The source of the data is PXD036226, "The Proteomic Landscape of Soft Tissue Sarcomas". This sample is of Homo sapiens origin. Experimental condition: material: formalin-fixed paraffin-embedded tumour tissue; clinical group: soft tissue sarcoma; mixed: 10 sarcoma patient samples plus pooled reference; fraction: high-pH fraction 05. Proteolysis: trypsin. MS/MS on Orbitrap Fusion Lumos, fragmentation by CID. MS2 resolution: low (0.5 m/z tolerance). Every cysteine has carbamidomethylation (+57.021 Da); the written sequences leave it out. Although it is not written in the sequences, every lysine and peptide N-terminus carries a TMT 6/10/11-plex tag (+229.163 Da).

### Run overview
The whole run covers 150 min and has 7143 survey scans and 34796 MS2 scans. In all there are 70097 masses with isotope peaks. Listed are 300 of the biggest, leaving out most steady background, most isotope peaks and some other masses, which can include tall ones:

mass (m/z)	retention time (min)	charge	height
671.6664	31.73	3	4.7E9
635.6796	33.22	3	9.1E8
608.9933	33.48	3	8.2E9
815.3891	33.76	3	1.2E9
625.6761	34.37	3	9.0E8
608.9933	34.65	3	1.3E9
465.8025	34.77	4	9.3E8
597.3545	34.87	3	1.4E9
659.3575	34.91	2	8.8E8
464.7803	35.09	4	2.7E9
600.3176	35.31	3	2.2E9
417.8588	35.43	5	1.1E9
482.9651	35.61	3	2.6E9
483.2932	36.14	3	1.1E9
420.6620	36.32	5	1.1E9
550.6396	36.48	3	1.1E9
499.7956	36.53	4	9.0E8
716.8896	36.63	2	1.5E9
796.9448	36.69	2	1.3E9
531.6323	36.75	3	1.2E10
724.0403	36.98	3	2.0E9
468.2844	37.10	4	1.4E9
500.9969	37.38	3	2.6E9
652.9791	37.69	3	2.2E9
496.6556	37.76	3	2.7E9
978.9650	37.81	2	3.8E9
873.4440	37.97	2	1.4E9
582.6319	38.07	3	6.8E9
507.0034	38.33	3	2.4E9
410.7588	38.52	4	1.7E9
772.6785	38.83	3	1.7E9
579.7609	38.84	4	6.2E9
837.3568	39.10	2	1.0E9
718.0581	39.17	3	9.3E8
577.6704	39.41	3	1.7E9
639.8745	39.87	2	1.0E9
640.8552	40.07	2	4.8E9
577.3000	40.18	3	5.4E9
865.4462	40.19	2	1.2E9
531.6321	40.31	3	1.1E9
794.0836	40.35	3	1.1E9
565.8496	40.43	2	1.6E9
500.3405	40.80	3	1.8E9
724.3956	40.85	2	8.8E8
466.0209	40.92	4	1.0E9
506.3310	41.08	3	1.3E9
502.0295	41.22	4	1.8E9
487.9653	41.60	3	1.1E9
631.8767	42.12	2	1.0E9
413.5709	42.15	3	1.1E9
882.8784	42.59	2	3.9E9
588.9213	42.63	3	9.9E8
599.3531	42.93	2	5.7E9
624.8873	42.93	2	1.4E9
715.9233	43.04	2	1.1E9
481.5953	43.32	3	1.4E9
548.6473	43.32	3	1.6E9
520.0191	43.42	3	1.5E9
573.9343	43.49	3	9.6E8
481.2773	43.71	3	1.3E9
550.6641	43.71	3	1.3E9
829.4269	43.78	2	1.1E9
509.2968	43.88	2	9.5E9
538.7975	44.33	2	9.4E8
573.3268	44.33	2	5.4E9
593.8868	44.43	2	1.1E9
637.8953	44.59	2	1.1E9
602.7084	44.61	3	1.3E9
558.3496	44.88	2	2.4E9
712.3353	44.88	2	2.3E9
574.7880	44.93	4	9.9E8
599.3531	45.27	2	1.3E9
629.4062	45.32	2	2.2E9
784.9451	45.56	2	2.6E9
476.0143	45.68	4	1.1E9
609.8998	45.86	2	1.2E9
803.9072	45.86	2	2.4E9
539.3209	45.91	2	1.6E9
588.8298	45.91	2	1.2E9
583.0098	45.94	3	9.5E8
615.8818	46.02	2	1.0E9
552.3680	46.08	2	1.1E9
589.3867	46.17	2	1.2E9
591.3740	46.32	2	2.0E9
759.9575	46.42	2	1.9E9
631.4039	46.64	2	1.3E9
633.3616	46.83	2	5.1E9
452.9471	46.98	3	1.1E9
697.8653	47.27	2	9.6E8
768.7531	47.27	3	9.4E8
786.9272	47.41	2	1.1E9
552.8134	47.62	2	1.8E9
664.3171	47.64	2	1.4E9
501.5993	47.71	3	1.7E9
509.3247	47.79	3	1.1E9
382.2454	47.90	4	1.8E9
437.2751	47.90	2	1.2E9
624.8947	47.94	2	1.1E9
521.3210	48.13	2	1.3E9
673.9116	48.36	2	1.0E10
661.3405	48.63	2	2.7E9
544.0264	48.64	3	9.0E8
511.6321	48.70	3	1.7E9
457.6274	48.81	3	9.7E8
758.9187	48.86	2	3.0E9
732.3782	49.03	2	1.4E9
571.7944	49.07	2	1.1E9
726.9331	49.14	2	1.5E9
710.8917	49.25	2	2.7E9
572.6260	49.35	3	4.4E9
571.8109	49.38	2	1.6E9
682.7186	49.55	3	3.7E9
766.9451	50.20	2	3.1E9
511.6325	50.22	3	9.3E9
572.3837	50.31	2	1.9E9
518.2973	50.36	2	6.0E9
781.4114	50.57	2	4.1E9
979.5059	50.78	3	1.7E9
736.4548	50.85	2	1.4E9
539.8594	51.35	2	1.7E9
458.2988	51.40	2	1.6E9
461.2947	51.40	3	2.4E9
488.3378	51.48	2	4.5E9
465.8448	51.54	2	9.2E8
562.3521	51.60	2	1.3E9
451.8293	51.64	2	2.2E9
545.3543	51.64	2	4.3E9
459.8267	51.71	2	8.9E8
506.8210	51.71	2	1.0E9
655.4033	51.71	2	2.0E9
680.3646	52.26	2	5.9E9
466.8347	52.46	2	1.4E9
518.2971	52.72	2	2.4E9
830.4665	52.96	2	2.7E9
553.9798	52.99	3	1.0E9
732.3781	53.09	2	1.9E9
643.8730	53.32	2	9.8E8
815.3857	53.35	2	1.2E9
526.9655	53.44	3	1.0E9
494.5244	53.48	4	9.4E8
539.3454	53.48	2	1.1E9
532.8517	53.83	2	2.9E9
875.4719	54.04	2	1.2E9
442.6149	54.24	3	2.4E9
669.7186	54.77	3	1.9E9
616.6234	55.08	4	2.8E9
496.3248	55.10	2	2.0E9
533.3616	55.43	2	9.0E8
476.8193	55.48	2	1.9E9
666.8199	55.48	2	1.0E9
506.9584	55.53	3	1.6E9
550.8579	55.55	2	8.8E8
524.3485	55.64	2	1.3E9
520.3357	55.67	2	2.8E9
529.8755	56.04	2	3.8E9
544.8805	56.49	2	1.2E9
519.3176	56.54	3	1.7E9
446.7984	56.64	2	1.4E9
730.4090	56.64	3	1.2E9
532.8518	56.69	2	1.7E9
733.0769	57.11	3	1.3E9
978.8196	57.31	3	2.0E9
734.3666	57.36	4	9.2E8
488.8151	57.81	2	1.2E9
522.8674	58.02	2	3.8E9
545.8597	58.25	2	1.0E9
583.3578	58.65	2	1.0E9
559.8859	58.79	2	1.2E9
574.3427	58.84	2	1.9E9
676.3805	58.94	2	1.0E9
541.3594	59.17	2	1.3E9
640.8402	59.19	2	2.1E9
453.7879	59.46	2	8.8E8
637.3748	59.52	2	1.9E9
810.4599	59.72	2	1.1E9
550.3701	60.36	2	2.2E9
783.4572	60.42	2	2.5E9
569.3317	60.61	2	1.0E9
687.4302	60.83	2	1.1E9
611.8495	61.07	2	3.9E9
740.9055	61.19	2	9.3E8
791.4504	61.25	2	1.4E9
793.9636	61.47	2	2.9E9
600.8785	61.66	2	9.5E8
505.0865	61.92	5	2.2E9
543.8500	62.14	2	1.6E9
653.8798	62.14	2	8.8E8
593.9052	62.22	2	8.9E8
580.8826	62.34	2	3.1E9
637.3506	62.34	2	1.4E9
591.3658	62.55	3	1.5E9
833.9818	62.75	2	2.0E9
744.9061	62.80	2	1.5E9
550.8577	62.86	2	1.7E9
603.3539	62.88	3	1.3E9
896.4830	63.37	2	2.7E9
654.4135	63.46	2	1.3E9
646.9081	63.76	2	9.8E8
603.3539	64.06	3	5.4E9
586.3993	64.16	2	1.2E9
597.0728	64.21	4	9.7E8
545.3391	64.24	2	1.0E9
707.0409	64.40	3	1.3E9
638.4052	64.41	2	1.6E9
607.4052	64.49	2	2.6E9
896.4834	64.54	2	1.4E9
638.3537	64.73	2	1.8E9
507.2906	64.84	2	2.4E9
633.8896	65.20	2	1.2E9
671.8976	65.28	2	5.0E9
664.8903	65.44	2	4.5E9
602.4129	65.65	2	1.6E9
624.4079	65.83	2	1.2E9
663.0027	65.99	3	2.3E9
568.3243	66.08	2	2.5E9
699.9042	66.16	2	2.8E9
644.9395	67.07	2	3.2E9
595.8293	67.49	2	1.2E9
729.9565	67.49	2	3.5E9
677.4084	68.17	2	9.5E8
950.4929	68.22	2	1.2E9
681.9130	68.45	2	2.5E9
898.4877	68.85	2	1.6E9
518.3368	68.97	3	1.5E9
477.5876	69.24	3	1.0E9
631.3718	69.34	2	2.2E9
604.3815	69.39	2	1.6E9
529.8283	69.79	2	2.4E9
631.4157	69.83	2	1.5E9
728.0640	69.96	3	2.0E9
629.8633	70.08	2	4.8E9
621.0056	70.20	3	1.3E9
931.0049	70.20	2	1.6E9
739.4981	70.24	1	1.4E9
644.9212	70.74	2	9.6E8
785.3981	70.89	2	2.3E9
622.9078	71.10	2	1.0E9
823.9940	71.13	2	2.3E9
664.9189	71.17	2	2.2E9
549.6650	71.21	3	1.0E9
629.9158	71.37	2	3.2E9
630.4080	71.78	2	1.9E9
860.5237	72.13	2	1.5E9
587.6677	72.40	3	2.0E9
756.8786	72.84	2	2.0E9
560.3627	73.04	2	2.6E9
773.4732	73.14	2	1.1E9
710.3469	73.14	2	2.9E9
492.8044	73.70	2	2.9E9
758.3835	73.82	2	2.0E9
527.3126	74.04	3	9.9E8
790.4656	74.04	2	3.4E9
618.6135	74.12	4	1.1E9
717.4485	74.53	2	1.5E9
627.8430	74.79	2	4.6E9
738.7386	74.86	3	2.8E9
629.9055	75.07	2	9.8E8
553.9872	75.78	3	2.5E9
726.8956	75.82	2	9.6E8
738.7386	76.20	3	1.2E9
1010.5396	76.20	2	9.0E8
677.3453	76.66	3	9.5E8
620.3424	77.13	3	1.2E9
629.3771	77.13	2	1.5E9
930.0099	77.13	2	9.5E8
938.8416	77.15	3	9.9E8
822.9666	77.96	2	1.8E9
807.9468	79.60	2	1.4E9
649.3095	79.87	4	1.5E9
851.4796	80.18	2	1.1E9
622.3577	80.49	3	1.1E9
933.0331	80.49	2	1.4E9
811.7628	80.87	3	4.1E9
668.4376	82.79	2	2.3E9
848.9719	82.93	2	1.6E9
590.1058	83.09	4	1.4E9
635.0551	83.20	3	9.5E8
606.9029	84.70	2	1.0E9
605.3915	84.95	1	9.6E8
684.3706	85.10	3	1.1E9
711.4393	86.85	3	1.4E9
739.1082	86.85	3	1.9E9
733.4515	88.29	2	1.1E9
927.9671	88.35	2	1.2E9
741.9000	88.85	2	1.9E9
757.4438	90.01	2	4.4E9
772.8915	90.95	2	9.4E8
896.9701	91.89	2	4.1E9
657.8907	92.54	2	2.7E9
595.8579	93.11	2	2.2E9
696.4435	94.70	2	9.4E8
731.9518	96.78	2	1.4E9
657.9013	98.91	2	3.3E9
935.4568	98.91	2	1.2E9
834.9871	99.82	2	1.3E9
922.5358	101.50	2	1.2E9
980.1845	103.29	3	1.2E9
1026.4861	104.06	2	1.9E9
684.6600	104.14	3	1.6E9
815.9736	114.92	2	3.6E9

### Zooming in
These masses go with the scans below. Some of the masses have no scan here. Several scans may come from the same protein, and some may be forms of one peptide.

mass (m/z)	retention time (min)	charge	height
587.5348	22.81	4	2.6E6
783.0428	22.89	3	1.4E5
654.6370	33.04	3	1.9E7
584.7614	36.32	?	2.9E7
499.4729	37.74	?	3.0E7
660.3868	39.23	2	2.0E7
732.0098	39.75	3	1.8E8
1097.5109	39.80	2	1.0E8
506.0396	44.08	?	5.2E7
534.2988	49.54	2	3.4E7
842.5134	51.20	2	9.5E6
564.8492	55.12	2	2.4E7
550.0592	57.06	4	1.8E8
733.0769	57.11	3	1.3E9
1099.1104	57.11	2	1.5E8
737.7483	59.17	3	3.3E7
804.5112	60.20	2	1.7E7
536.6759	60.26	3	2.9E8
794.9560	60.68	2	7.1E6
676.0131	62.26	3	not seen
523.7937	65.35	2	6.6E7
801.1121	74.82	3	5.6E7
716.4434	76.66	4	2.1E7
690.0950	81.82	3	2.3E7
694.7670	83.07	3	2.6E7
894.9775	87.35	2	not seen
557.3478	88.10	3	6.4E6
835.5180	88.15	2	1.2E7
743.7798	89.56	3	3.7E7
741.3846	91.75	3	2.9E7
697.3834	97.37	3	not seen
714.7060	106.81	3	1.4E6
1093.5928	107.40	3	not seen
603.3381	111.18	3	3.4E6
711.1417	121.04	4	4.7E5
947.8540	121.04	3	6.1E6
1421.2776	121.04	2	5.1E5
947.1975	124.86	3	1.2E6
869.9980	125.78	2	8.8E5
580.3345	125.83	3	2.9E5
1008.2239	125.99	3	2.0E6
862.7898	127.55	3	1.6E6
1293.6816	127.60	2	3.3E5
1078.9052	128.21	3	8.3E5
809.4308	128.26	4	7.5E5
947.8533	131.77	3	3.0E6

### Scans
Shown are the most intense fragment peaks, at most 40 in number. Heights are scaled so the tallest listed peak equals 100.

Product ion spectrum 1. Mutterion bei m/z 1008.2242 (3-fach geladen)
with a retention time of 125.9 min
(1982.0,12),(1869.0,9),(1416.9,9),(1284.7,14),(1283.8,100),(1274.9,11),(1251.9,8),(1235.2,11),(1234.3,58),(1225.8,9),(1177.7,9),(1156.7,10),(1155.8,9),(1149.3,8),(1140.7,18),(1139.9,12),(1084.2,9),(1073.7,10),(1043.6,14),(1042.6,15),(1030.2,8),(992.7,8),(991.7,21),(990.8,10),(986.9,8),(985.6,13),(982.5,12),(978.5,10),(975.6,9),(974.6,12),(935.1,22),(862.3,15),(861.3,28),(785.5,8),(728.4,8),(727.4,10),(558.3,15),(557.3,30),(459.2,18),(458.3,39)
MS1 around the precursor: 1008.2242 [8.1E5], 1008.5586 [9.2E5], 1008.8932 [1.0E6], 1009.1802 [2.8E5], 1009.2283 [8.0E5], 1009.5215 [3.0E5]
Assignment: FGLN(deam)TVLTTDNSDLFINSIGIVPSVR [favoured, 75%]
Assignments: y4 at 458.3 | y5 at 557.3 | y5 M+1 at 558.3 | y7 at 727.4 | b14(2+) at 861.3 | b15(2+) at 935.1 | b16-H2O(2+) at 982.5 | b16(2+) at 991.7 | b19-H2O(2+) at 1139.9 | b9 at 1177.7 | b15 at 1869.0 | b16 at 1982.0

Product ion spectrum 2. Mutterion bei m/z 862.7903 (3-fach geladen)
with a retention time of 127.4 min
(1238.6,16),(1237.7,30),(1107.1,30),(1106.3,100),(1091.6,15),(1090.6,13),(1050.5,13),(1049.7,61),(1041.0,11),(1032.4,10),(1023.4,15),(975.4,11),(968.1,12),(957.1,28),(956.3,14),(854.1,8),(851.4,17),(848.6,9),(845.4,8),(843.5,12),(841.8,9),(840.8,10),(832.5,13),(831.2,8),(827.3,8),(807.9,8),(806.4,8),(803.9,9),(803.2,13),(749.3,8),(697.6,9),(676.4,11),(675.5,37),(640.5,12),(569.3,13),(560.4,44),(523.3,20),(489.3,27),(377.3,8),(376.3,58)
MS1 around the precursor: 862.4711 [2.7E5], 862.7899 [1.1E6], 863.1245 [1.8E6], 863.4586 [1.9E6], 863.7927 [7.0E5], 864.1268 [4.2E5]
Assignment: LLLAGYDDFNCN(deam)VWDALK [favoured, 80%] or LLLAGYDDFN(deam)CNVWDALK [outside chance, 15%]
Assignments (top candidate): y1 at 376.3 | y1 M+1 at 377.3 | y2 at 489.3 | y3 at 560.4 | b3 at 569.3 | b4 at 640.5 | y4 or y9(2+) at 675.5 | b5 at 697.6 | y10(2+) at 749.3 | y11(2+) at 806.4 | y5-H2O or b6-NH3 at 843.5 | b7 at 975.4 | b16(2+) at 1049.7 | b8 at 1090.6 | b17(2+) at 1106.3 | b9 at 1237.7 | b9 M+1 at 1238.6

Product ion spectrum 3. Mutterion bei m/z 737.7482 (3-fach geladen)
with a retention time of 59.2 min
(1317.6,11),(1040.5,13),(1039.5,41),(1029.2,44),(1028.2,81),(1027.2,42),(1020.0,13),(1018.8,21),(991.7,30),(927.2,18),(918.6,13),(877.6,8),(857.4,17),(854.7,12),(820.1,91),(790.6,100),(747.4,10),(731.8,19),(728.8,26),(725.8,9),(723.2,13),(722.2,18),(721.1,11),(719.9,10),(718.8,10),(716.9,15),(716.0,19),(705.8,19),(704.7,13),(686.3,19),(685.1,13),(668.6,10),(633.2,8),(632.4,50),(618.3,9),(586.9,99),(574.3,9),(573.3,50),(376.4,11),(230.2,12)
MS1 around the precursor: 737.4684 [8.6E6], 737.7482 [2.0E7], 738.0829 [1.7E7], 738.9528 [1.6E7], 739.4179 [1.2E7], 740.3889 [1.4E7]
Assignment: no reliable match

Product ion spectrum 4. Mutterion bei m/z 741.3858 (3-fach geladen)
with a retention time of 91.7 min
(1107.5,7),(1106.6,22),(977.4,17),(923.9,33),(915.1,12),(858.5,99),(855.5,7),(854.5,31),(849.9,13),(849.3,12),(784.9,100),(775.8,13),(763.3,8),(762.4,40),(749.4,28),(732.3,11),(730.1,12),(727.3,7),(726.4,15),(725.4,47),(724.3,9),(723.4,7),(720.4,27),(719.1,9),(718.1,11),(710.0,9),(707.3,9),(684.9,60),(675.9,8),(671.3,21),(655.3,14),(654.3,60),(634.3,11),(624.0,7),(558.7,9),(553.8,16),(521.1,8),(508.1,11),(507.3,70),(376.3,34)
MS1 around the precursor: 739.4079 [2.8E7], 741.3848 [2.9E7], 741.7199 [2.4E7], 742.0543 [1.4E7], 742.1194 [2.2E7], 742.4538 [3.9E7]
Assignment: YQLQSQEN(deam)FEAFMK [probable, 95%]
Assignments: y1 at 376.3 | y2 at 507.3 | y2 M+1 at 508.1 | b2 at 521.1 | b7(2+) at 553.8 | y7(2+) at 558.7 | b3 at 634.3 | y3 at 654.3 | y3 M+1 at 655.3 | b9-H2O(2+) at 675.9 | b9(2+) at 684.9 | y4-H2O at 707.3 | y4 at 725.4 | y4 M+1 at 726.4 | b10(2+) at 749.4 | b4 at 762.4 | b4 M+1 at 763.3 | b11-H2O(2+) at 775.8 | b11(2+) at 784.9 | b5 or b12-H2O(2+) at 849.3 | y5 at 854.5 | y5 M+1 at 855.5 | b12(2+) at 858.5 | b13(2+) at 923.9 | b6 at 977.4 | b7 at 1106.6 | b7 M+1 at 1107.5

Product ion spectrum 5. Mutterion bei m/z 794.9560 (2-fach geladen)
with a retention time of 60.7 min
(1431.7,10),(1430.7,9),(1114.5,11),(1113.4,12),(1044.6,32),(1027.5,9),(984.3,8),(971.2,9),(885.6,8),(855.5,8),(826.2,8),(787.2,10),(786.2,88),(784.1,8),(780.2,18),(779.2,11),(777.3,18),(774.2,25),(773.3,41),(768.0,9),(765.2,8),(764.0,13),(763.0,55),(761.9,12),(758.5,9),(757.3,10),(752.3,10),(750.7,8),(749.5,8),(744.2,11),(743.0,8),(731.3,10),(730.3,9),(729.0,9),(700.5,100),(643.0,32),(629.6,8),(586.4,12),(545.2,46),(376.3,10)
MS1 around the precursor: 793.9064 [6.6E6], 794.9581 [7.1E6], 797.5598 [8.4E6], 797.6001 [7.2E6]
Assignment: none found

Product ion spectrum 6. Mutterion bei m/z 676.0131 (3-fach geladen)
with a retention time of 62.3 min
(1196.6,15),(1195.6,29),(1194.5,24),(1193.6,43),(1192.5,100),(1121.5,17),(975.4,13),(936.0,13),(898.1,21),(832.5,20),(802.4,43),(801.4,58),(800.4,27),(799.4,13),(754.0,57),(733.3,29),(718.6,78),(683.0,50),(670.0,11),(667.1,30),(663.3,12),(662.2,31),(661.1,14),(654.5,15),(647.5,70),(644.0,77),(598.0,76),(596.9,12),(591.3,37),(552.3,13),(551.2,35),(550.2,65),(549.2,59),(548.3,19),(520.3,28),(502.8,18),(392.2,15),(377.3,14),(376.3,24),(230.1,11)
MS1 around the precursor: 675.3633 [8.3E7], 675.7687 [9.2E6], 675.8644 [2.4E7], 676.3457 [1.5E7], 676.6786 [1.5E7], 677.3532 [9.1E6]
Assignment: AIETQCYVVAAAQCGR [probable, 90%]
Assignments: y3 at 392.2 | y4 at 520.3 | y5 at 591.3 | b8(2+) at 598.0 | b9(2+) at 647.5 | y6 at 662.2 | y6 M+1 at 663.3 | precursor-H2O(3+) at 670.0 | b10(2+) at 683.0 | b11(2+) at 718.6 | y7 at 733.3 | b12(2+) at 754.0 | y8 at 832.5 | b14(2+) at 898.1

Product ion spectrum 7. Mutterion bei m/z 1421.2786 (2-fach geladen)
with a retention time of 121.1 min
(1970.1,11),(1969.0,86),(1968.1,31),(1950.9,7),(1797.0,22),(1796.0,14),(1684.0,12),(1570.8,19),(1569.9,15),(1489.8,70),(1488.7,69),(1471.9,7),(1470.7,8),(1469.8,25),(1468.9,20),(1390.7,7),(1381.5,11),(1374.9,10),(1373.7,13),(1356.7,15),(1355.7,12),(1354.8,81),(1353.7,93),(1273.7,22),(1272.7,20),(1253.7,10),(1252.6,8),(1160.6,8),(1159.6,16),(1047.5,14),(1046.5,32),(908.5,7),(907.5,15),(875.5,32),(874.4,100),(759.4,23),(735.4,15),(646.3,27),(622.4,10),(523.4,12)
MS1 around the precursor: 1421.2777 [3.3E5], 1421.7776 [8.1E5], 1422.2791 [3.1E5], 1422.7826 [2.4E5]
Assignment: SVTELN(deam)GDIITN(deam)TMTLGDIVFK [secure, 99%]
Assignments: y2 at 523.4 | y3 at 622.4 | b4 at 646.3 | y4 or y11(2+) at 735.4 | b5 at 759.4 | b6 at 874.4 | b6 M+1 at 875.5 | y6 at 907.5 | y6 M+1 at 908.5 | b8 at 1046.5 | b8 M+1 at 1047.5 | b9 at 1159.6 | b9 M+1 at 1160.6 | y9 at 1252.6 | b10 at 1272.7 | y10 at 1353.7 | y10 M+1 at 1354.8 | b11-NH3 at 1356.7 | b11 at 1373.7 | b11 M+1 at 1374.9 | y11 at 1468.9 | b12 at 1488.7 | b12 M+1 at 1489.8 | y12 at 1569.9 | y14 at 1796.0 | y16-NH3 at 1950.9 | y16 at 1968.1

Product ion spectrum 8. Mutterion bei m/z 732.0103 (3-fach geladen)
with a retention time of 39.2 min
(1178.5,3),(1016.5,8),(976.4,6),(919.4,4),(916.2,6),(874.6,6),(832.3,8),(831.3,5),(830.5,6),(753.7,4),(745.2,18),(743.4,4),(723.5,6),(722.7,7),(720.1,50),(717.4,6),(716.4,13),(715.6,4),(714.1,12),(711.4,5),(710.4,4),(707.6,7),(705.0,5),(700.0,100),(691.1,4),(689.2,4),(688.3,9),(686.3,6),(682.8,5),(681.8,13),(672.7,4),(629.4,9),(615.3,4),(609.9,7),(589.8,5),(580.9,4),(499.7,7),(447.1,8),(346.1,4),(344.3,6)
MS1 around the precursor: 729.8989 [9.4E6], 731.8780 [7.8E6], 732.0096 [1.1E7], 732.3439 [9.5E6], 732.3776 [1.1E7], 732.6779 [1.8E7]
Assignment: NPSSAGSWN(deam)SGSSGPGSTGNR [probable, 95%]
Assignments: y3 at 346.1 | y4 at 447.1 | y13(2+) at 589.8 | b10(2+) at 609.9 | b4 at 615.3 | b11-H2O(2+) at 629.4 | b12-H2O(2+) at 672.7 | b12(2+) at 681.8 | b5 at 686.3 | y7 at 688.3 | y7 M+1 at 689.2 | b13-H2O(2+) at 716.4 | b6 at 743.4 | y8 at 745.2 | b14(2+) at 753.7 | b7 at 830.5 | y9 at 832.3 | y10 at 919.4 | y11 at 976.4 | b8 at 1016.5 | y13 at 1178.5

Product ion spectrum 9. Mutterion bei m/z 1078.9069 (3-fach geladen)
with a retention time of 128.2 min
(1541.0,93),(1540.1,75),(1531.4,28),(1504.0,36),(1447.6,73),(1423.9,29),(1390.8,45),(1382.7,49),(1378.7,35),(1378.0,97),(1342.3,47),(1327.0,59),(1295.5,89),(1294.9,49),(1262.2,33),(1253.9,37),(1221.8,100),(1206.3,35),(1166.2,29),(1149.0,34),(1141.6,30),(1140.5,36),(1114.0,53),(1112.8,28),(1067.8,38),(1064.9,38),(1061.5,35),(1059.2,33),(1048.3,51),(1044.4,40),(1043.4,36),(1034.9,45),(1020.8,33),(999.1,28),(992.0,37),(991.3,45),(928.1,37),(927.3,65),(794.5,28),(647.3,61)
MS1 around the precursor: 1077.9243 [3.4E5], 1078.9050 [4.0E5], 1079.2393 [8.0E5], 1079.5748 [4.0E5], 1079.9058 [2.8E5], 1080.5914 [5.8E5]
Assignment: LLQELNATQFNITDEIMSQFPSSK + a sodium ion in place of a proton (+21.982 Da) (site open) [uncertain, 40%]
Assignments: y4 at 647.3 | y5 at 794.5 | b14(2+) at 927.3 | b16(2+) at 1048.3 | y17(2+) or b8 at 1112.8 | b17(2+) at 1114.0 | y8 at 1140.5 | y8 M+1 at 1141.6 | y9 at 1253.9 | b20(2+) at 1294.9 | y10 at 1382.7

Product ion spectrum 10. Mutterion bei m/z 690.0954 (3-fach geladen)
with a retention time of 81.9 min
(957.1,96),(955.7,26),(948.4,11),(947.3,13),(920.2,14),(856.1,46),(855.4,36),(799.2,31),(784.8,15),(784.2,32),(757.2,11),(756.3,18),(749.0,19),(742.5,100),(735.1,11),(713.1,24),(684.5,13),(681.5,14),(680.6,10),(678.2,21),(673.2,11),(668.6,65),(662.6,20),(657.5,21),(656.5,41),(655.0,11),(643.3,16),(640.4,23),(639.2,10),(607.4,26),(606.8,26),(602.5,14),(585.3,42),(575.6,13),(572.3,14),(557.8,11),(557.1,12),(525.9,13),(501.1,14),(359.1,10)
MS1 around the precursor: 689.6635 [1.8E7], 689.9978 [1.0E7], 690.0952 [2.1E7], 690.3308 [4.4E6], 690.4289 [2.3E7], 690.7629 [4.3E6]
Assignment: QLEQVIAKDLLPSR [probable, 95%]
Assignments: y3 at 359.1 | a3 at 572.3 | y5 at 585.3 | y11(2+) at 735.1 | b9(2+) at 742.5 | b10(2+) at 799.2 | b11(2+) at 855.4 | y13(2+) at 856.1

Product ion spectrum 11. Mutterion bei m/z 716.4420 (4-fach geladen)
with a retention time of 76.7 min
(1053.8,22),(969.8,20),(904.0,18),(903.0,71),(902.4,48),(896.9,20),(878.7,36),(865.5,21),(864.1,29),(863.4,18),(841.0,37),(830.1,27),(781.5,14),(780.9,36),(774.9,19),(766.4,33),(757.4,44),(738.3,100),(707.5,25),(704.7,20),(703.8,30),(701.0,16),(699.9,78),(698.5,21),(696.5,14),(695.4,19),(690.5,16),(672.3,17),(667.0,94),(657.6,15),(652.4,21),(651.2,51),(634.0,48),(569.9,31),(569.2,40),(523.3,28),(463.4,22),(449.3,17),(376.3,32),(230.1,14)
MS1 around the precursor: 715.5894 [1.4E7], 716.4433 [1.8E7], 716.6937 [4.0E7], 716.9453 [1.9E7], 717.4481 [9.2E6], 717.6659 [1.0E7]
Assignment: unidentified

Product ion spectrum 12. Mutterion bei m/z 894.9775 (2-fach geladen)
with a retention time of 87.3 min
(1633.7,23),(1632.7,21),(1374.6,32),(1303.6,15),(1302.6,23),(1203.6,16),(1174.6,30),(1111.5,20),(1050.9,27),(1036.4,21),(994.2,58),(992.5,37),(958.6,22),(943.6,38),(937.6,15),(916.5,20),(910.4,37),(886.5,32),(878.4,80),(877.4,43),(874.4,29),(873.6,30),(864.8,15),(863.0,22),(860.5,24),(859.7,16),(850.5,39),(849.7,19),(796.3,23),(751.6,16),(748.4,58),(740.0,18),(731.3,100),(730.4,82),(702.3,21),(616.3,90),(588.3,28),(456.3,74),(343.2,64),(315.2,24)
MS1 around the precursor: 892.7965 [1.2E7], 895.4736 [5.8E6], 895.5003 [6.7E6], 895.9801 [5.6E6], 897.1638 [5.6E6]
Assignment: WAEGAESLEVLAER [uncertain, 60%]
Assignments: a3 at 588.3 | b3 at 616.3 | b6 at 873.6 | y8 at 916.5 | y12 at 1302.6 | y12 M+1 at 1303.6

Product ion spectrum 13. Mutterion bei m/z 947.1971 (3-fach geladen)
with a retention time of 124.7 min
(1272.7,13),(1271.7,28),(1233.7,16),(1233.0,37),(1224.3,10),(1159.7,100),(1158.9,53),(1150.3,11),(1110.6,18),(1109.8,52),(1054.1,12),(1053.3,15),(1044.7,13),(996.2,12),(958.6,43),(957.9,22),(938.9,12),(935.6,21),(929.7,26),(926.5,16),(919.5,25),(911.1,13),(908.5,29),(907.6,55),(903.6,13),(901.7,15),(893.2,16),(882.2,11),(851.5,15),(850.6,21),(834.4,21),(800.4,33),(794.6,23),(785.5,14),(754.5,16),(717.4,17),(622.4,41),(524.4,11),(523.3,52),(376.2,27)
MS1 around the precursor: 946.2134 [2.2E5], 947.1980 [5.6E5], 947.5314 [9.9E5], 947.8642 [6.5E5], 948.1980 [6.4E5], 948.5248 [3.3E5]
Compared with scan 7, the neutral mass is about 1.97 Da lighter. Recurring here: that scan's y2, y3 and y6.
Assignment: SVTELNGDIITNTMTLGDIVFK [probable, 90%]
Assignments: y1 at 376.2 | y2 at 523.3 | y2 M+1 at 524.4 | y3 at 622.4 | b13(2+) at 794.6 | y5 at 850.6 | y5 M+1 at 851.5 | b15-H2O(2+) at 901.7 | y6 at 907.6 | y6 M+1 at 908.5 | b18(2+) at 1053.3 | b19(2+) at 1109.8 | b20-H2O(2+) at 1150.3 | b20(2+) at 1158.9 | b21(2+) at 1233.0 | b10 at 1271.7 | b10 M+1 at 1272.7

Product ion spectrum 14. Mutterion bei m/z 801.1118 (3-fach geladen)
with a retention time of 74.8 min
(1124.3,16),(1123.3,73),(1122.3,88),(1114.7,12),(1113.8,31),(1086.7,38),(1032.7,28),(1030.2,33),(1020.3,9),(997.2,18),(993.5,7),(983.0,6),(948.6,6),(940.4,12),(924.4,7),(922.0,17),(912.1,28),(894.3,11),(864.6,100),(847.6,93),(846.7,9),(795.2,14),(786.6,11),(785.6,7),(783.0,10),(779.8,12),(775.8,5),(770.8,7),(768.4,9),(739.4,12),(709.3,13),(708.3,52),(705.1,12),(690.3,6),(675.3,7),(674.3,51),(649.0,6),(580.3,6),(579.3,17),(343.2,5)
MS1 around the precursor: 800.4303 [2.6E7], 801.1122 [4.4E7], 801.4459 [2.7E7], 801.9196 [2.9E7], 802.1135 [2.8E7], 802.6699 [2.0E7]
Assignment: unidentified

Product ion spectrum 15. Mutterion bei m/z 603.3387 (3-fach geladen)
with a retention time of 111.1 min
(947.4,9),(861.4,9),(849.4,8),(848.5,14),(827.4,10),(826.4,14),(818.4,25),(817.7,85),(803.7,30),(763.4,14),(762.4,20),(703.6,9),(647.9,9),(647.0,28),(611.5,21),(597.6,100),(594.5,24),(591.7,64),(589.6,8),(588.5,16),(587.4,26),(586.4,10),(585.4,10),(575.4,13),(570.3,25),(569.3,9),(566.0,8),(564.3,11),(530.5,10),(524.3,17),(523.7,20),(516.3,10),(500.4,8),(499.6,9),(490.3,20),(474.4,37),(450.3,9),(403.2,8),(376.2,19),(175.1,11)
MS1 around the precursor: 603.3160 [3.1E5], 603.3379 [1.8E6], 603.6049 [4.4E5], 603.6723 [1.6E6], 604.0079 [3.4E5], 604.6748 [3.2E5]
Assignment: RSISSSRSEN(deam)VLSR [uncertain, 40%] or R(cit)SISSSRSENVLSR [outside chance, 20%] or RLSEERGFSLMPR selected as M+1 [outside chance, 10%]
Assignments (top candidate): y1 at 175.1 | y7(2+) at 403.2 | y4 at 474.4 | b3-NH3 at 569.3 | b3 at 586.4 | precursor-H2O(3+) at 597.6 | b13(2+) at 817.7

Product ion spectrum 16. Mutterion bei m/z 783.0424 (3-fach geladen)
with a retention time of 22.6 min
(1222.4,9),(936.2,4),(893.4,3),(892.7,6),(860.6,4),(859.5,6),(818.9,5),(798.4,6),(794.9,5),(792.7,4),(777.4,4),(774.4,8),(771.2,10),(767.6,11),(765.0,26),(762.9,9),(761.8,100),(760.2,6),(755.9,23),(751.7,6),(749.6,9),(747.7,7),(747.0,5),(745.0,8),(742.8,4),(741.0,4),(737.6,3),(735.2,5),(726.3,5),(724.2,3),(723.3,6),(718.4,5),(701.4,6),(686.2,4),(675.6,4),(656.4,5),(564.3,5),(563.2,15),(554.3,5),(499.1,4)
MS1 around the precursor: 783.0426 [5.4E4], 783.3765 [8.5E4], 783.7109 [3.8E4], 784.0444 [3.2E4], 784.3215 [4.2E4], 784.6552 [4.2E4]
Assignment: M(ox)ADEAGSEADHEGTHSTK [probable, 90%]
Assignments: b3 at 563.2 | y10(2+) at 656.4 | y4 at 701.4 | y6 at 859.5 | y6 M+1 at 860.6 | b10 at 1222.4

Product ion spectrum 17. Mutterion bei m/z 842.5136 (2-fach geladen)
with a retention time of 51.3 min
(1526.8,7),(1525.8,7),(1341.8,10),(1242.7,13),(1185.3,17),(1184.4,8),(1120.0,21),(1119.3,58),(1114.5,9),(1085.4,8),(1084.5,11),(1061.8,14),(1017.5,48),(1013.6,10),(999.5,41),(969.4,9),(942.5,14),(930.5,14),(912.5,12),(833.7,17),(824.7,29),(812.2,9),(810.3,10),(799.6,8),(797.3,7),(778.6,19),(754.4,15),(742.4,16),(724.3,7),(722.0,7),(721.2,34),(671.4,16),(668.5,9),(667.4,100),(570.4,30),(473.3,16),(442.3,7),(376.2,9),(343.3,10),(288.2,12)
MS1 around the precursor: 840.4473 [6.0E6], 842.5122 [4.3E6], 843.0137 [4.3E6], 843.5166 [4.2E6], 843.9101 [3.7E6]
Assignment: LVGATATSSPPPK [secure, 99%]
Assignments: b1 at 343.3 | y1 at 376.2 | b2 at 442.3 | y2 at 473.3 | y3 or b4 at 570.4 | y4 at 667.4 | y4 M+1 at 668.5 | b5 at 671.4 | b6-H2O at 724.3 | b6 at 742.4 | y5 at 754.4 | precursor-H2O(2+) at 833.7 | b8-H2O at 912.5 | b8 at 930.5 | y7 at 942.5 | b9-H2O at 999.5 | y8 at 1013.6 | b9 at 1017.5 | y9 or b10 at 1114.5 | y11 at 1242.7 | y12 at 1341.8

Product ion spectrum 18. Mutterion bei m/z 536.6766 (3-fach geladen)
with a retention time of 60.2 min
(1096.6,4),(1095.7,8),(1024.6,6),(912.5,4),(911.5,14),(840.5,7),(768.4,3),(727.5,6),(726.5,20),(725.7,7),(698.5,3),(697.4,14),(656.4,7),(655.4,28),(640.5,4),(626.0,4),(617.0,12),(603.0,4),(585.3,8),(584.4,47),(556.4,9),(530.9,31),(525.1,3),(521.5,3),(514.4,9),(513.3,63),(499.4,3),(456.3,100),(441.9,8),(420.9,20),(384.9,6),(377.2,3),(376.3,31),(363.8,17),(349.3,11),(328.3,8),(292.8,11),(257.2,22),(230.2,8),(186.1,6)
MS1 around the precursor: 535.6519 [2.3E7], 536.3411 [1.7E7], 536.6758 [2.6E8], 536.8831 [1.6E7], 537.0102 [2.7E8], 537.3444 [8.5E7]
Assignment: VVAGVANALAHK [secure, 99%]
Assignments: y2(2+) at 257.2 | y3(2+) at 292.8 | b5(2+) at 328.3 | y4(2+) at 349.3 | b6(2+) at 363.8 | y1 at 376.3 | y1 M+1 at 377.2 | y5(2+) at 384.9 | b7(2+) at 420.9 | y6(2+) at 441.9 | b8(2+) at 456.3 | b3 at 499.4 | y2 at 513.3 | y2 M+1 at 514.4 | precursor-H2O(3+) at 530.9 | b4 at 556.4 | y3 at 584.4 | y3 M+1 at 585.3 | b11(2+) at 617.0 | y11(2+) at 640.5 | b5 at 655.4 | b5 M+1 at 656.4 | y4 at 697.4 | y4 M+1 at 698.5 | b6 at 726.5 | b6 M+1 at 727.5 | y5 at 768.4 | b7 at 840.5 | b8 at 911.5 | b8 M+1 at 912.5 | b9 at 1024.6 | b10 at 1095.7 | b10 M+1 at 1096.6

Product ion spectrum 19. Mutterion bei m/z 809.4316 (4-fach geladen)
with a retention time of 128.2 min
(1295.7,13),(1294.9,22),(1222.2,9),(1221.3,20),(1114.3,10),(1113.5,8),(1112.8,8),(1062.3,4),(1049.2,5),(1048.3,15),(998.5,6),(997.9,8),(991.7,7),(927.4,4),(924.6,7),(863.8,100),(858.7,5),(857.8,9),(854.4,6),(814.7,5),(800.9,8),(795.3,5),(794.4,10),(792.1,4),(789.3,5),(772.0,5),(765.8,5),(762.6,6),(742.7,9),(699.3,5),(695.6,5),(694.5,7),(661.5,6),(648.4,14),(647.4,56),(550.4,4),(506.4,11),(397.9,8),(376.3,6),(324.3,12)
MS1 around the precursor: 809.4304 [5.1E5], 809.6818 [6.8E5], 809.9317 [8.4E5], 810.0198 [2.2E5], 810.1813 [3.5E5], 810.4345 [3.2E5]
Assignment: LLQELNATQFNITDEIMSQFPSSK + a sodium ion in place of a proton (+21.982 Da) (site open) [uncertain, 40%]
Assignments: y4(2+) at 324.3 | y1 at 376.3 | y5(2+) at 397.9 | b7(2+) at 506.4 | y3 at 550.4 | y4 at 647.4 | y4 M+1 at 648.4 | y5 at 794.4 | y5 M+1 at 795.3 | y14(2+) at 924.6 | y15(2+) at 997.9 | b16(2+) at 1048.3 | y16(2+) at 1062.3 | y17(2+) or b8 at 1112.8 | b19(2+) at 1221.3 | b20(2+) at 1294.9

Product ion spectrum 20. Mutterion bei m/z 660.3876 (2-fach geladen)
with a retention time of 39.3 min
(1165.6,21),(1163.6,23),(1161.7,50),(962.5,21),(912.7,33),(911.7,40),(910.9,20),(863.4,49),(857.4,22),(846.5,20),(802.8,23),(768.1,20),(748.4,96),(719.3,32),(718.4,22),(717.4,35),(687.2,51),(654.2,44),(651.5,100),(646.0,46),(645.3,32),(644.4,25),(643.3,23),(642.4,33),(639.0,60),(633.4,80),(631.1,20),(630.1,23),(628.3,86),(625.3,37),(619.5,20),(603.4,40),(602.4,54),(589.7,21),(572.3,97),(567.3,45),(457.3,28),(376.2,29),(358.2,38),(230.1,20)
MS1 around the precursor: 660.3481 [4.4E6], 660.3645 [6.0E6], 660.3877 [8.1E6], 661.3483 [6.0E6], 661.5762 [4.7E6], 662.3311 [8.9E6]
Assignment: QVN(deam)DAVSK [secure, 99%]
Assignments: b1 at 358.2 | y1 at 376.2 | b2 at 457.3 | b3 at 572.3 | y4 at 633.4 | precursor-H2O(2+) at 651.5 | b4 at 687.2 | y5 at 748.4 | y6-NH3 at 846.5 | b6 at 857.4 | y6 at 863.4 | y7 at 962.5

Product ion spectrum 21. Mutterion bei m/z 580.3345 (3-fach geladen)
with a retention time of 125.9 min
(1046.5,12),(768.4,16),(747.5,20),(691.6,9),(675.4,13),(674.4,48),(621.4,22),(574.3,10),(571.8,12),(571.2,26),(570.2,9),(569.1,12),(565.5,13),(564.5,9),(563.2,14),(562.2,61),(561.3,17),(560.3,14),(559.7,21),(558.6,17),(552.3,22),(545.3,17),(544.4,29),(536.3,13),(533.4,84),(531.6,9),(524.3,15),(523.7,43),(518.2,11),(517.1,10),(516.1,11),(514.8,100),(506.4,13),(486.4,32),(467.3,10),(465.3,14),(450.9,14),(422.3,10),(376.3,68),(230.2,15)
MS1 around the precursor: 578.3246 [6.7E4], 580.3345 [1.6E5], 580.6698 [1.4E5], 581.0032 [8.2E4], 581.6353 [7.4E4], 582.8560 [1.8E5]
Assignment: LAFLPEAFDFIAR [probable, 90%]
Assignments: b6(2+) at 450.9 | b7(2+) at 486.4 | y4 at 506.4 | y9-H2O(2+) at 524.3 | a3 or y9(2+) at 533.4 | b8(2+) at 559.7 | b3 at 561.3 | precursor-H2O(3+) at 574.3 | y5 at 621.4 | b4 at 674.4 | b4 M+1 at 675.4 | b11(2+) at 747.5 | y6 at 768.4

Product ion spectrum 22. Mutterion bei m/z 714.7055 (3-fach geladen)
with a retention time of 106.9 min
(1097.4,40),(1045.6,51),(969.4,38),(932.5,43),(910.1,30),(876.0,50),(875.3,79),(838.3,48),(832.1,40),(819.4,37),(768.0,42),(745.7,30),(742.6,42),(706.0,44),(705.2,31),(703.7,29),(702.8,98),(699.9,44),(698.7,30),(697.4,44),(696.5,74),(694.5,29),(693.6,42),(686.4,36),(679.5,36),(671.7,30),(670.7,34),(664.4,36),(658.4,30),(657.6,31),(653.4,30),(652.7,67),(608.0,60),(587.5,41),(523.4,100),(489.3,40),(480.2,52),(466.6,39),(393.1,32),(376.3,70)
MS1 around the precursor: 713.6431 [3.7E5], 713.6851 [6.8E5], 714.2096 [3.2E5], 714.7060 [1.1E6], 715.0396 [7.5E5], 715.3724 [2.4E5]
Assignment: SELLM(ox)IIQMETQSSMR [secure, 99%]
Assignments: y3 at 393.1 | y4 at 480.2 | b8(2+) at 587.5 | b9(2+) at 652.7 | b11(2+) at 768.0 | b5 at 819.4 | b12(2+) at 832.1 | y7 at 838.3 | b13(2+) at 875.3 | b14-H2O(2+) at 910.1 | b6 at 932.5 | y8 at 969.4 | b7 at 1045.6 | y9 at 1097.4

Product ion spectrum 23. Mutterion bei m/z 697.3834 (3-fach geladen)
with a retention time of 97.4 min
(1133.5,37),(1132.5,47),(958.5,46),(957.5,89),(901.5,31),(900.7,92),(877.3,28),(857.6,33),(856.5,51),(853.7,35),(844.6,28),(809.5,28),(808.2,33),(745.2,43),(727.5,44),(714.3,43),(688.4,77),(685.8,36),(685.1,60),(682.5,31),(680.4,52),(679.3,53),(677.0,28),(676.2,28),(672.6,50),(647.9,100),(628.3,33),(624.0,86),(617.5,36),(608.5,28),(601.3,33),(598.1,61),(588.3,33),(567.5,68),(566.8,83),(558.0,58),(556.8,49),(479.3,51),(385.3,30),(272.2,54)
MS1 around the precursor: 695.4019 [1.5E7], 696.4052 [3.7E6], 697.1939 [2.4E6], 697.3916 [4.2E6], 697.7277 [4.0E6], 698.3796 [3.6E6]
Assignment: unknown

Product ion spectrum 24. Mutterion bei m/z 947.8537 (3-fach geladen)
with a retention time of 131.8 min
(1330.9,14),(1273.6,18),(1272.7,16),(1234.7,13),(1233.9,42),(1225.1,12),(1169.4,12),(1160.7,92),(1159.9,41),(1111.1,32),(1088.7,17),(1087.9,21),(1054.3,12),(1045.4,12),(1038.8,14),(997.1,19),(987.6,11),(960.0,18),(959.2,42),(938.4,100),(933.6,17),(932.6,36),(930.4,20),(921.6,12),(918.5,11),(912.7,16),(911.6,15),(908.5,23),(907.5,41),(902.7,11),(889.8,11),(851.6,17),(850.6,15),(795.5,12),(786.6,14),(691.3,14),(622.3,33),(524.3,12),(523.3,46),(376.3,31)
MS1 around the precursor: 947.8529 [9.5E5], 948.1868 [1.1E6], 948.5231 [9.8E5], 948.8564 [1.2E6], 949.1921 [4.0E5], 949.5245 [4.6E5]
Assignment: SVTELN(deam)GDIITN(deam)TMTLGDIVFK [outside chance, 30%]
Assignments: y1 at 376.3 | y2 at 523.3 | y2 M+1 at 524.3 | y3 at 622.3 | b13-H2O(2+) at 786.6 | b13(2+) at 795.5 | y5 at 850.6 | b15-H2O(2+) at 902.7 | y6 at 907.5 | y6 M+1 at 908.5 | b15(2+) at 911.6 | b16-H2O(2+) at 959.2 | b17-H2O(2+) at 987.6 | b18(2+) at 1054.3 | b20(2+) at 1159.9 | b21(2+) at 1233.9 | y9-H2O at 1234.7 | b10 at 1272.7

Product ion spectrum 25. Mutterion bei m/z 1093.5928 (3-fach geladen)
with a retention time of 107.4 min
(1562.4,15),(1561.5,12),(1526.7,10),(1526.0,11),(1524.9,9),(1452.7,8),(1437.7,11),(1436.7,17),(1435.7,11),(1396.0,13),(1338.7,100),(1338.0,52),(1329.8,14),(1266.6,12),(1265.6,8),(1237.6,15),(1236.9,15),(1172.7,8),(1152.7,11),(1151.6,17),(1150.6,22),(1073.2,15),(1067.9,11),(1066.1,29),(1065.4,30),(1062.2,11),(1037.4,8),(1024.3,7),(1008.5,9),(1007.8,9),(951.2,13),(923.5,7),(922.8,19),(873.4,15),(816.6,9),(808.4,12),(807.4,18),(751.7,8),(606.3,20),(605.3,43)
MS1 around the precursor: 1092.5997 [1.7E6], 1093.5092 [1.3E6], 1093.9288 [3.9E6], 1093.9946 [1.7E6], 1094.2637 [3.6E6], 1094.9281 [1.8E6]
Assignment: FIDPLAKEEENVGIDITEPLYMQR [probable, 90%]
Assignments: b3 at 605.3 | b3 M+1 at 606.3 | b9(2+) at 751.7 | y6 at 807.4 | y6 M+1 at 808.4 | b11(2+) at 873.4 | b12(2+) at 922.8 | b13(2+) at 951.2 | b14(2+) at 1007.8 | y8 at 1037.4 | b15(2+) at 1065.4 | y9 at 1150.6 | y9 M+1 at 1151.6 | b18(2+) at 1236.9 | y10 at 1265.6 | y21(2+) at 1338.0 | y12 at 1435.7

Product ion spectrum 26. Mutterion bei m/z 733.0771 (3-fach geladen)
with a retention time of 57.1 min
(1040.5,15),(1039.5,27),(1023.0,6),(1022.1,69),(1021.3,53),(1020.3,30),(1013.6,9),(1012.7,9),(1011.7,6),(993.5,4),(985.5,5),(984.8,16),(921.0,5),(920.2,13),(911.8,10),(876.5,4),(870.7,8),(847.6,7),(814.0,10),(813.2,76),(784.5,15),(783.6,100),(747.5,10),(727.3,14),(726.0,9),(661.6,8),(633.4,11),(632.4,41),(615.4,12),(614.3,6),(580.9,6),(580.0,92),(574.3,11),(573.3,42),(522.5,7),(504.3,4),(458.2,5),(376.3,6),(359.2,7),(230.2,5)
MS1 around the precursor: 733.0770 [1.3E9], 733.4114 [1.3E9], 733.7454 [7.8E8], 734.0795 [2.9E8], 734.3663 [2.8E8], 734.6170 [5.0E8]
Assignment: EVDLKDYEDQQK [secure, 99%]
Assignments: b1 at 359.2 | y1 at 376.3 | b2 at 458.2 | y2 at 504.3 | b5(2+) at 522.5 | b3 at 573.3 | b3 M+1 at 574.3 | b6(2+) at 580.0 | y3-H2O at 614.3 | y3-NH3 at 615.4 | y3 at 632.4 | y3 M+1 at 633.4 | b7(2+) at 661.6 | b8(2+) at 726.0 | precursor-H2O(3+) at 727.3 | y4 at 747.5 | b9(2+) at 783.6 | y9(2+) at 813.2 | b10(2+) at 847.6 | y10(2+) at 870.7 | y5 at 876.5 | b11(2+) at 911.8 | y11(2+) at 920.2 | y6 at 1039.5 | y6 M+1 at 1040.5

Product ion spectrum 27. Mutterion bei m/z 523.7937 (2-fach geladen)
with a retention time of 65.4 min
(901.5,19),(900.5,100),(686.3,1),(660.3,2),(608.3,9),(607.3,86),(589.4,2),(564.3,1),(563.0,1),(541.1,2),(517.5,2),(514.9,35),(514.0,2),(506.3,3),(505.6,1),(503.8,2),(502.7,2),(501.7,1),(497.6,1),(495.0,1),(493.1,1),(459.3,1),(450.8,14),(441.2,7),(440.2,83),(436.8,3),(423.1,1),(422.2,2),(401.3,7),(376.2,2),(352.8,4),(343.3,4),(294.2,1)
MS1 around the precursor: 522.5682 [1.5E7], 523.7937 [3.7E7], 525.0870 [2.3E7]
Assignment: EFTPPVQ [secure, 98%]
Assignments: y3 at 343.3 | y4 at 440.2 | y4 M+1 at 441.2 | b2 at 506.3 | precursor-H2O(2+) at 514.9 | y5 at 541.1 | b3-H2O at 589.4 | b3 at 607.3 | b3 M+1 at 608.3 | b6 at 900.5 | b6 M+1 at 901.5

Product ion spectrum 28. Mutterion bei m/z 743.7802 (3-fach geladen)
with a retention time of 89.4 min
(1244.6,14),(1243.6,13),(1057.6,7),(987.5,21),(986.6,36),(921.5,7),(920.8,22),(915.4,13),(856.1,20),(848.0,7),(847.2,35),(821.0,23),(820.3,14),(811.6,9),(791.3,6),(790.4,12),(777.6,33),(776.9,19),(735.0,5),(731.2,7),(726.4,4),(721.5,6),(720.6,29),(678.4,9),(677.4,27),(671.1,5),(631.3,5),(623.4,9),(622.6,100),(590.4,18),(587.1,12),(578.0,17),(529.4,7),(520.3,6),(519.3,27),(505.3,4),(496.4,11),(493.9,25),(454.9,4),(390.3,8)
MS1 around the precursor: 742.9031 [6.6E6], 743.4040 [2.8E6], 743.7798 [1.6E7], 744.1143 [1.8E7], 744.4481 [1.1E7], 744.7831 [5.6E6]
Assignment: IHFPLATYAPVISAE(me)K [probable, 90%]
Assignments: b6(2+) at 454.9 | y7(2+) at 493.9 | b7(2+) at 505.3 | y2 at 519.3 | y8(2+) at 529.4 | b8-H2O(2+) at 578.0 | b8(2+) at 587.1 | y3 at 590.4 | b9(2+) at 622.6 | b10(2+) at 671.1 | y4 at 677.4 | y4 M+1 at 678.4 | b11(2+) at 720.6 | b12(2+) at 776.9 | y5 at 790.4 | y5 M+1 at 791.3 | b13-H2O(2+) at 811.6 | b13(2+) at 820.3 | b14-H2O(2+) at 847.2 | b14(2+) at 856.1 | y7 at 986.6 | y7 M+1 at 987.5 | y8 at 1057.6 | b9 at 1243.6

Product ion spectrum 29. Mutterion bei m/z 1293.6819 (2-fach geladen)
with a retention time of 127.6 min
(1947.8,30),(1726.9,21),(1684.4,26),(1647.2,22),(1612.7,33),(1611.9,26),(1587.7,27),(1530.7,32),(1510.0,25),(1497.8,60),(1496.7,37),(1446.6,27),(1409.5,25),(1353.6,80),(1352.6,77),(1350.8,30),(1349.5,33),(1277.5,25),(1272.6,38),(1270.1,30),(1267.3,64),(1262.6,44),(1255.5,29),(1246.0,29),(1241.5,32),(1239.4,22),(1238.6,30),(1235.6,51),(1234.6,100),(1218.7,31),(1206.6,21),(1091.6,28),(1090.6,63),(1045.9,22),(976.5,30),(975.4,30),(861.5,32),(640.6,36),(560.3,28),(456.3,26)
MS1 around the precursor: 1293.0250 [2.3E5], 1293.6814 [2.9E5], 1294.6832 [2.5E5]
Assignment: LLLAGYDDFN(deam)CNVWDALK [secure, 98%]
Assignments: b2 at 456.3 | y3 at 560.3 | b4 at 640.6 | y5 at 861.5 | b7 at 975.4 | b8 at 1090.6 | b8 M+1 at 1091.6 | y8 at 1234.6 | y8 M+1 at 1235.6 | y9 at 1349.5 | b10 at 1352.6 | b10 M+1 at 1353.6 | y10 at 1496.7 | y11 at 1611.9 | y11 M+1 at 1612.7 | y12 at 1726.9

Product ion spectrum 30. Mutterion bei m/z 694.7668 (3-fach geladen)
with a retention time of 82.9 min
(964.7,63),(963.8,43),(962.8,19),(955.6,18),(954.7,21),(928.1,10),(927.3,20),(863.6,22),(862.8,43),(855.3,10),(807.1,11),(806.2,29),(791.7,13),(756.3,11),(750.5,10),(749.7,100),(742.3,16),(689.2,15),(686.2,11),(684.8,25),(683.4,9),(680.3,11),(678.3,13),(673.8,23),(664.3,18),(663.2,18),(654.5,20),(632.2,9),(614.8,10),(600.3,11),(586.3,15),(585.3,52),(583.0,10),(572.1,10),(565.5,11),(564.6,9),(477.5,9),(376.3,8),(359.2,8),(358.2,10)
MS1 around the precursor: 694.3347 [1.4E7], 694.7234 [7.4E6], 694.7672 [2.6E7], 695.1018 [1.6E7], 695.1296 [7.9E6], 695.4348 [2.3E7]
Assignment: none found

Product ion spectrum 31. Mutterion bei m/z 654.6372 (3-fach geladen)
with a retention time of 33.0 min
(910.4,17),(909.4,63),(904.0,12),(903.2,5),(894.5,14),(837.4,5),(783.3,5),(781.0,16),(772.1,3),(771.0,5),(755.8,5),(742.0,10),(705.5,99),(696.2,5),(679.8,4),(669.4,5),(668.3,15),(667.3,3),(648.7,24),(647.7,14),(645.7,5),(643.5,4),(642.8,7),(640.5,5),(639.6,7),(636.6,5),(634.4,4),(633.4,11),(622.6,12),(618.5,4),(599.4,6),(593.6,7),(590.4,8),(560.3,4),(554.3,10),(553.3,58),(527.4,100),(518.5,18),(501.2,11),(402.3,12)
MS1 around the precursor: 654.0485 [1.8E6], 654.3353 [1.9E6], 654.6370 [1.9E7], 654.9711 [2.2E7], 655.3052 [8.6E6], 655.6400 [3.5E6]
Assignment: GDFSSAN(deam)NRDN(deam)TYNR [probable, 95%]
Assignments: b2 at 402.3 | y8(2+) at 527.4 | y4 at 553.3 | y4 M+1 at 554.3 | b9(2+) at 590.4 | b10(2+) at 647.7 | precursor-H2O(3+) at 648.7 | y5 at 668.3 | y5 M+1 at 669.4 | b11(2+) at 705.5 | b12(2+) at 755.8 | y13(2+) at 781.0 | y6 at 783.3 | b13(2+) at 837.4 | b14(2+) at 894.5 | b7 at 909.4 | b7 M+1 at 910.4

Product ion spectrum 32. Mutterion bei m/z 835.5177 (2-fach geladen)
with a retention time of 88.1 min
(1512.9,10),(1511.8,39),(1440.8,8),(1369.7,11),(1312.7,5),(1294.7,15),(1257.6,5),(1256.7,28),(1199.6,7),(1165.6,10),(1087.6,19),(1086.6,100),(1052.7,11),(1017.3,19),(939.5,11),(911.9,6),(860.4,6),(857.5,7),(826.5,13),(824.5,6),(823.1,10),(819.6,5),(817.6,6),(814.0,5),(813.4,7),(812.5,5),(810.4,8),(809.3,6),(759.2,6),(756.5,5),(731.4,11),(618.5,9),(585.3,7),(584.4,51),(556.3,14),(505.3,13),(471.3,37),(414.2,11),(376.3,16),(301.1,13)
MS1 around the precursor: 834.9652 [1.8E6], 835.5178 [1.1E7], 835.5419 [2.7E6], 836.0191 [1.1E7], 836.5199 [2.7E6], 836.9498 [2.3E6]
Assignment: AIGLPEELIQ(deam)K [secure, 99%]
Assignments: b1 at 301.1 | y1 at 376.3 | b2 at 414.2 | b3 at 471.3 | y2 at 505.3 | a4 at 556.3 | b4 at 584.4 | b4 M+1 at 585.3 | y3 at 618.5 | y4 at 731.4 | b6 at 810.4 | precursor-H2O(2+) at 826.5 | y5 at 860.4 | b7 at 939.5 | b8 at 1052.7 | y7 at 1086.6 | y7 M+1 at 1087.6 | b9 at 1165.6 | y8 at 1199.6 | y9 at 1256.7 | y9 M+1 at 1257.6 | b10 at 1294.7 | y10 at 1369.7

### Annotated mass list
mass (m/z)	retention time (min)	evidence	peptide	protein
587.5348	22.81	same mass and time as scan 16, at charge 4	M(ox)ADEAGSEADHEGTHSTK	FGA
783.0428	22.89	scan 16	M(ox)ADEAGSEADHEGTHSTK	FGA
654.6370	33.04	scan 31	GDFSSAN(deam)NRDN(deam)TYNR	FGA
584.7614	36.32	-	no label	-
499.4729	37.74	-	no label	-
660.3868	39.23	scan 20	QVN(deam)DAVSK	ALDH5A1
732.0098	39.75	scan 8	NPSSAGSWN(deam)SGSSGPGSTGNR	FGA
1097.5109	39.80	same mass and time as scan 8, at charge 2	NPSSAGSWN(deam)SGSSGPGSTGNR	FGA
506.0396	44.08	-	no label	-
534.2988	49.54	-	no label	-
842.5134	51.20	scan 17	LVGATATSSPPPK	FYTTD1
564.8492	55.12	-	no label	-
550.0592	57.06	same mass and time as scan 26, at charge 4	EVDLKDYEDQQK	FGA
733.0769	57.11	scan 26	EVDLKDYEDQQK	FGA
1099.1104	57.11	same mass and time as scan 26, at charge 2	EVDLKDYEDQQK	FGA
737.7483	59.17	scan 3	no label	-
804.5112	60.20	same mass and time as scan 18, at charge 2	VVAGVANALAHK	HBB (or a close relative)
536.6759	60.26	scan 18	VVAGVANALAHK	HBB (or a close relative)
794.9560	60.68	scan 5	no label	-
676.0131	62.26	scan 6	AIETQCYVVAAAQCGR	NIT1
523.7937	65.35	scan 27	EFTPPVQ	HBB (or a close relative)
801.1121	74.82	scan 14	no label	-
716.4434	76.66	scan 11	no label	-
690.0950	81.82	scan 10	QLEQVIAKDLLPSR	FGA
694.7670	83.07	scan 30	no label	-
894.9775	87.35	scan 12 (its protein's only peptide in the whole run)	WAEGAESLEVLAER (uncertain)	MICAL1, if the peptide is right (rests on one peptide)
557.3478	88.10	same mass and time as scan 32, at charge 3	AIGLPEELIQ(deam)K	FABP1
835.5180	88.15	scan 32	AIGLPEELIQ(deam)K	FABP1
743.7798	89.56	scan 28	IHFPLATYAPVISAE(me)K	TUBA1A (or a close relative)
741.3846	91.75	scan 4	YQLQSQEN(deam)FEAFMK	FABP1
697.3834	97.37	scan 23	no label	-
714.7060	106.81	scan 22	SELLM(ox)IIQMETQSSMR	IPO5
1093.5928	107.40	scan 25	FIDPLAKEEENVGIDITEPLYMQR	MCM4
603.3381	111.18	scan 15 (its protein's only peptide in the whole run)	RSISSSRSEN(deam)VLSR (only a guess)	PSD2, if the peptide is right (rests on one peptide)
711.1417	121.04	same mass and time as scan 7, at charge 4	SVTELN(deam)GDIITN(deam)TMTLGDIVFK	FABP1 (or a close relative)
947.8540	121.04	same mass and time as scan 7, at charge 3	SVTELN(deam)GDIITN(deam)TMTLGDIVFK	FABP1 (or a close relative)
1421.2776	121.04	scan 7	SVTELN(deam)GDIITN(deam)TMTLGDIVFK	FABP1 (or a close relative)
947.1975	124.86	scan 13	SVTELNGDIITNTMTLGDIVFK	FABP1 (or a close relative)
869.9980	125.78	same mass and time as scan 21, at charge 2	LAFLPEAFDFIAR	NIT1
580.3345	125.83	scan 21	LAFLPEAFDFIAR	NIT1
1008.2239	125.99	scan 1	FGLN(deam)TVLTTDNSDLFINSIGIVPSVR (uncertain)	PCYOX1, if the peptide is right
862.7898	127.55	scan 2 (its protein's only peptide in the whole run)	LLLAGYDDFNCN(deam)VWDALK (site uncertain)	GNB1 (rests on one peptide)
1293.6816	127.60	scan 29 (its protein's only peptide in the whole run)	LLLAGYDDFN(deam)CNVWDALK	GNB1 (rests on one peptide)
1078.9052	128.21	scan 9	LLQELNATQFNITDEIMSQFPSSK + a sodium ion in place of a proton (+21.982 Da) (site open) (only a guess)	TGFB1I1, if the peptide is right
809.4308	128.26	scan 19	LLQELNATQFNITDEIMSQFPSSK with a sodium ion in place of a proton (+21.982 Da) (unlocalised) (only a guess)	TGFB1I1, if the peptide is right
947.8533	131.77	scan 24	SVTELN(deam)GDIITN(deam)TMTLGDIVFK (only a guess)	FABP1 (or a close relative), if the peptide is right

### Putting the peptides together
- Scans 4, 7, 13 and 32: 3 peptides of Fatty acid-binding protein, liver (FABP1, P07148). These scans cover residues 7-31 and 100-121 of its 127 residues. 1 of the peptides could also come from a close relative. Scan 24 may belong here too.
- Scans 6 and 21: 2 peptides of Deaminated glutathione amidase (NIT1, Q86X76). These scans cover residues 81-93 and 246-261 of its 327 residues.
- Scans 8, 10, 16, 26 and 31: 5 peptides of Fibrinogen alpha chain (FGA, P02671). These scans cover residues 115-129, 191-216, 288-308 and 603-620 of its 866 residues.
- Scans 18 and 27: 2 peptides of Hemoglobin subunit beta (HBB, P68871). These scans cover residues 122-128 and 134-145 of its 147 residues. 1 of the peptides could also come from a close relative.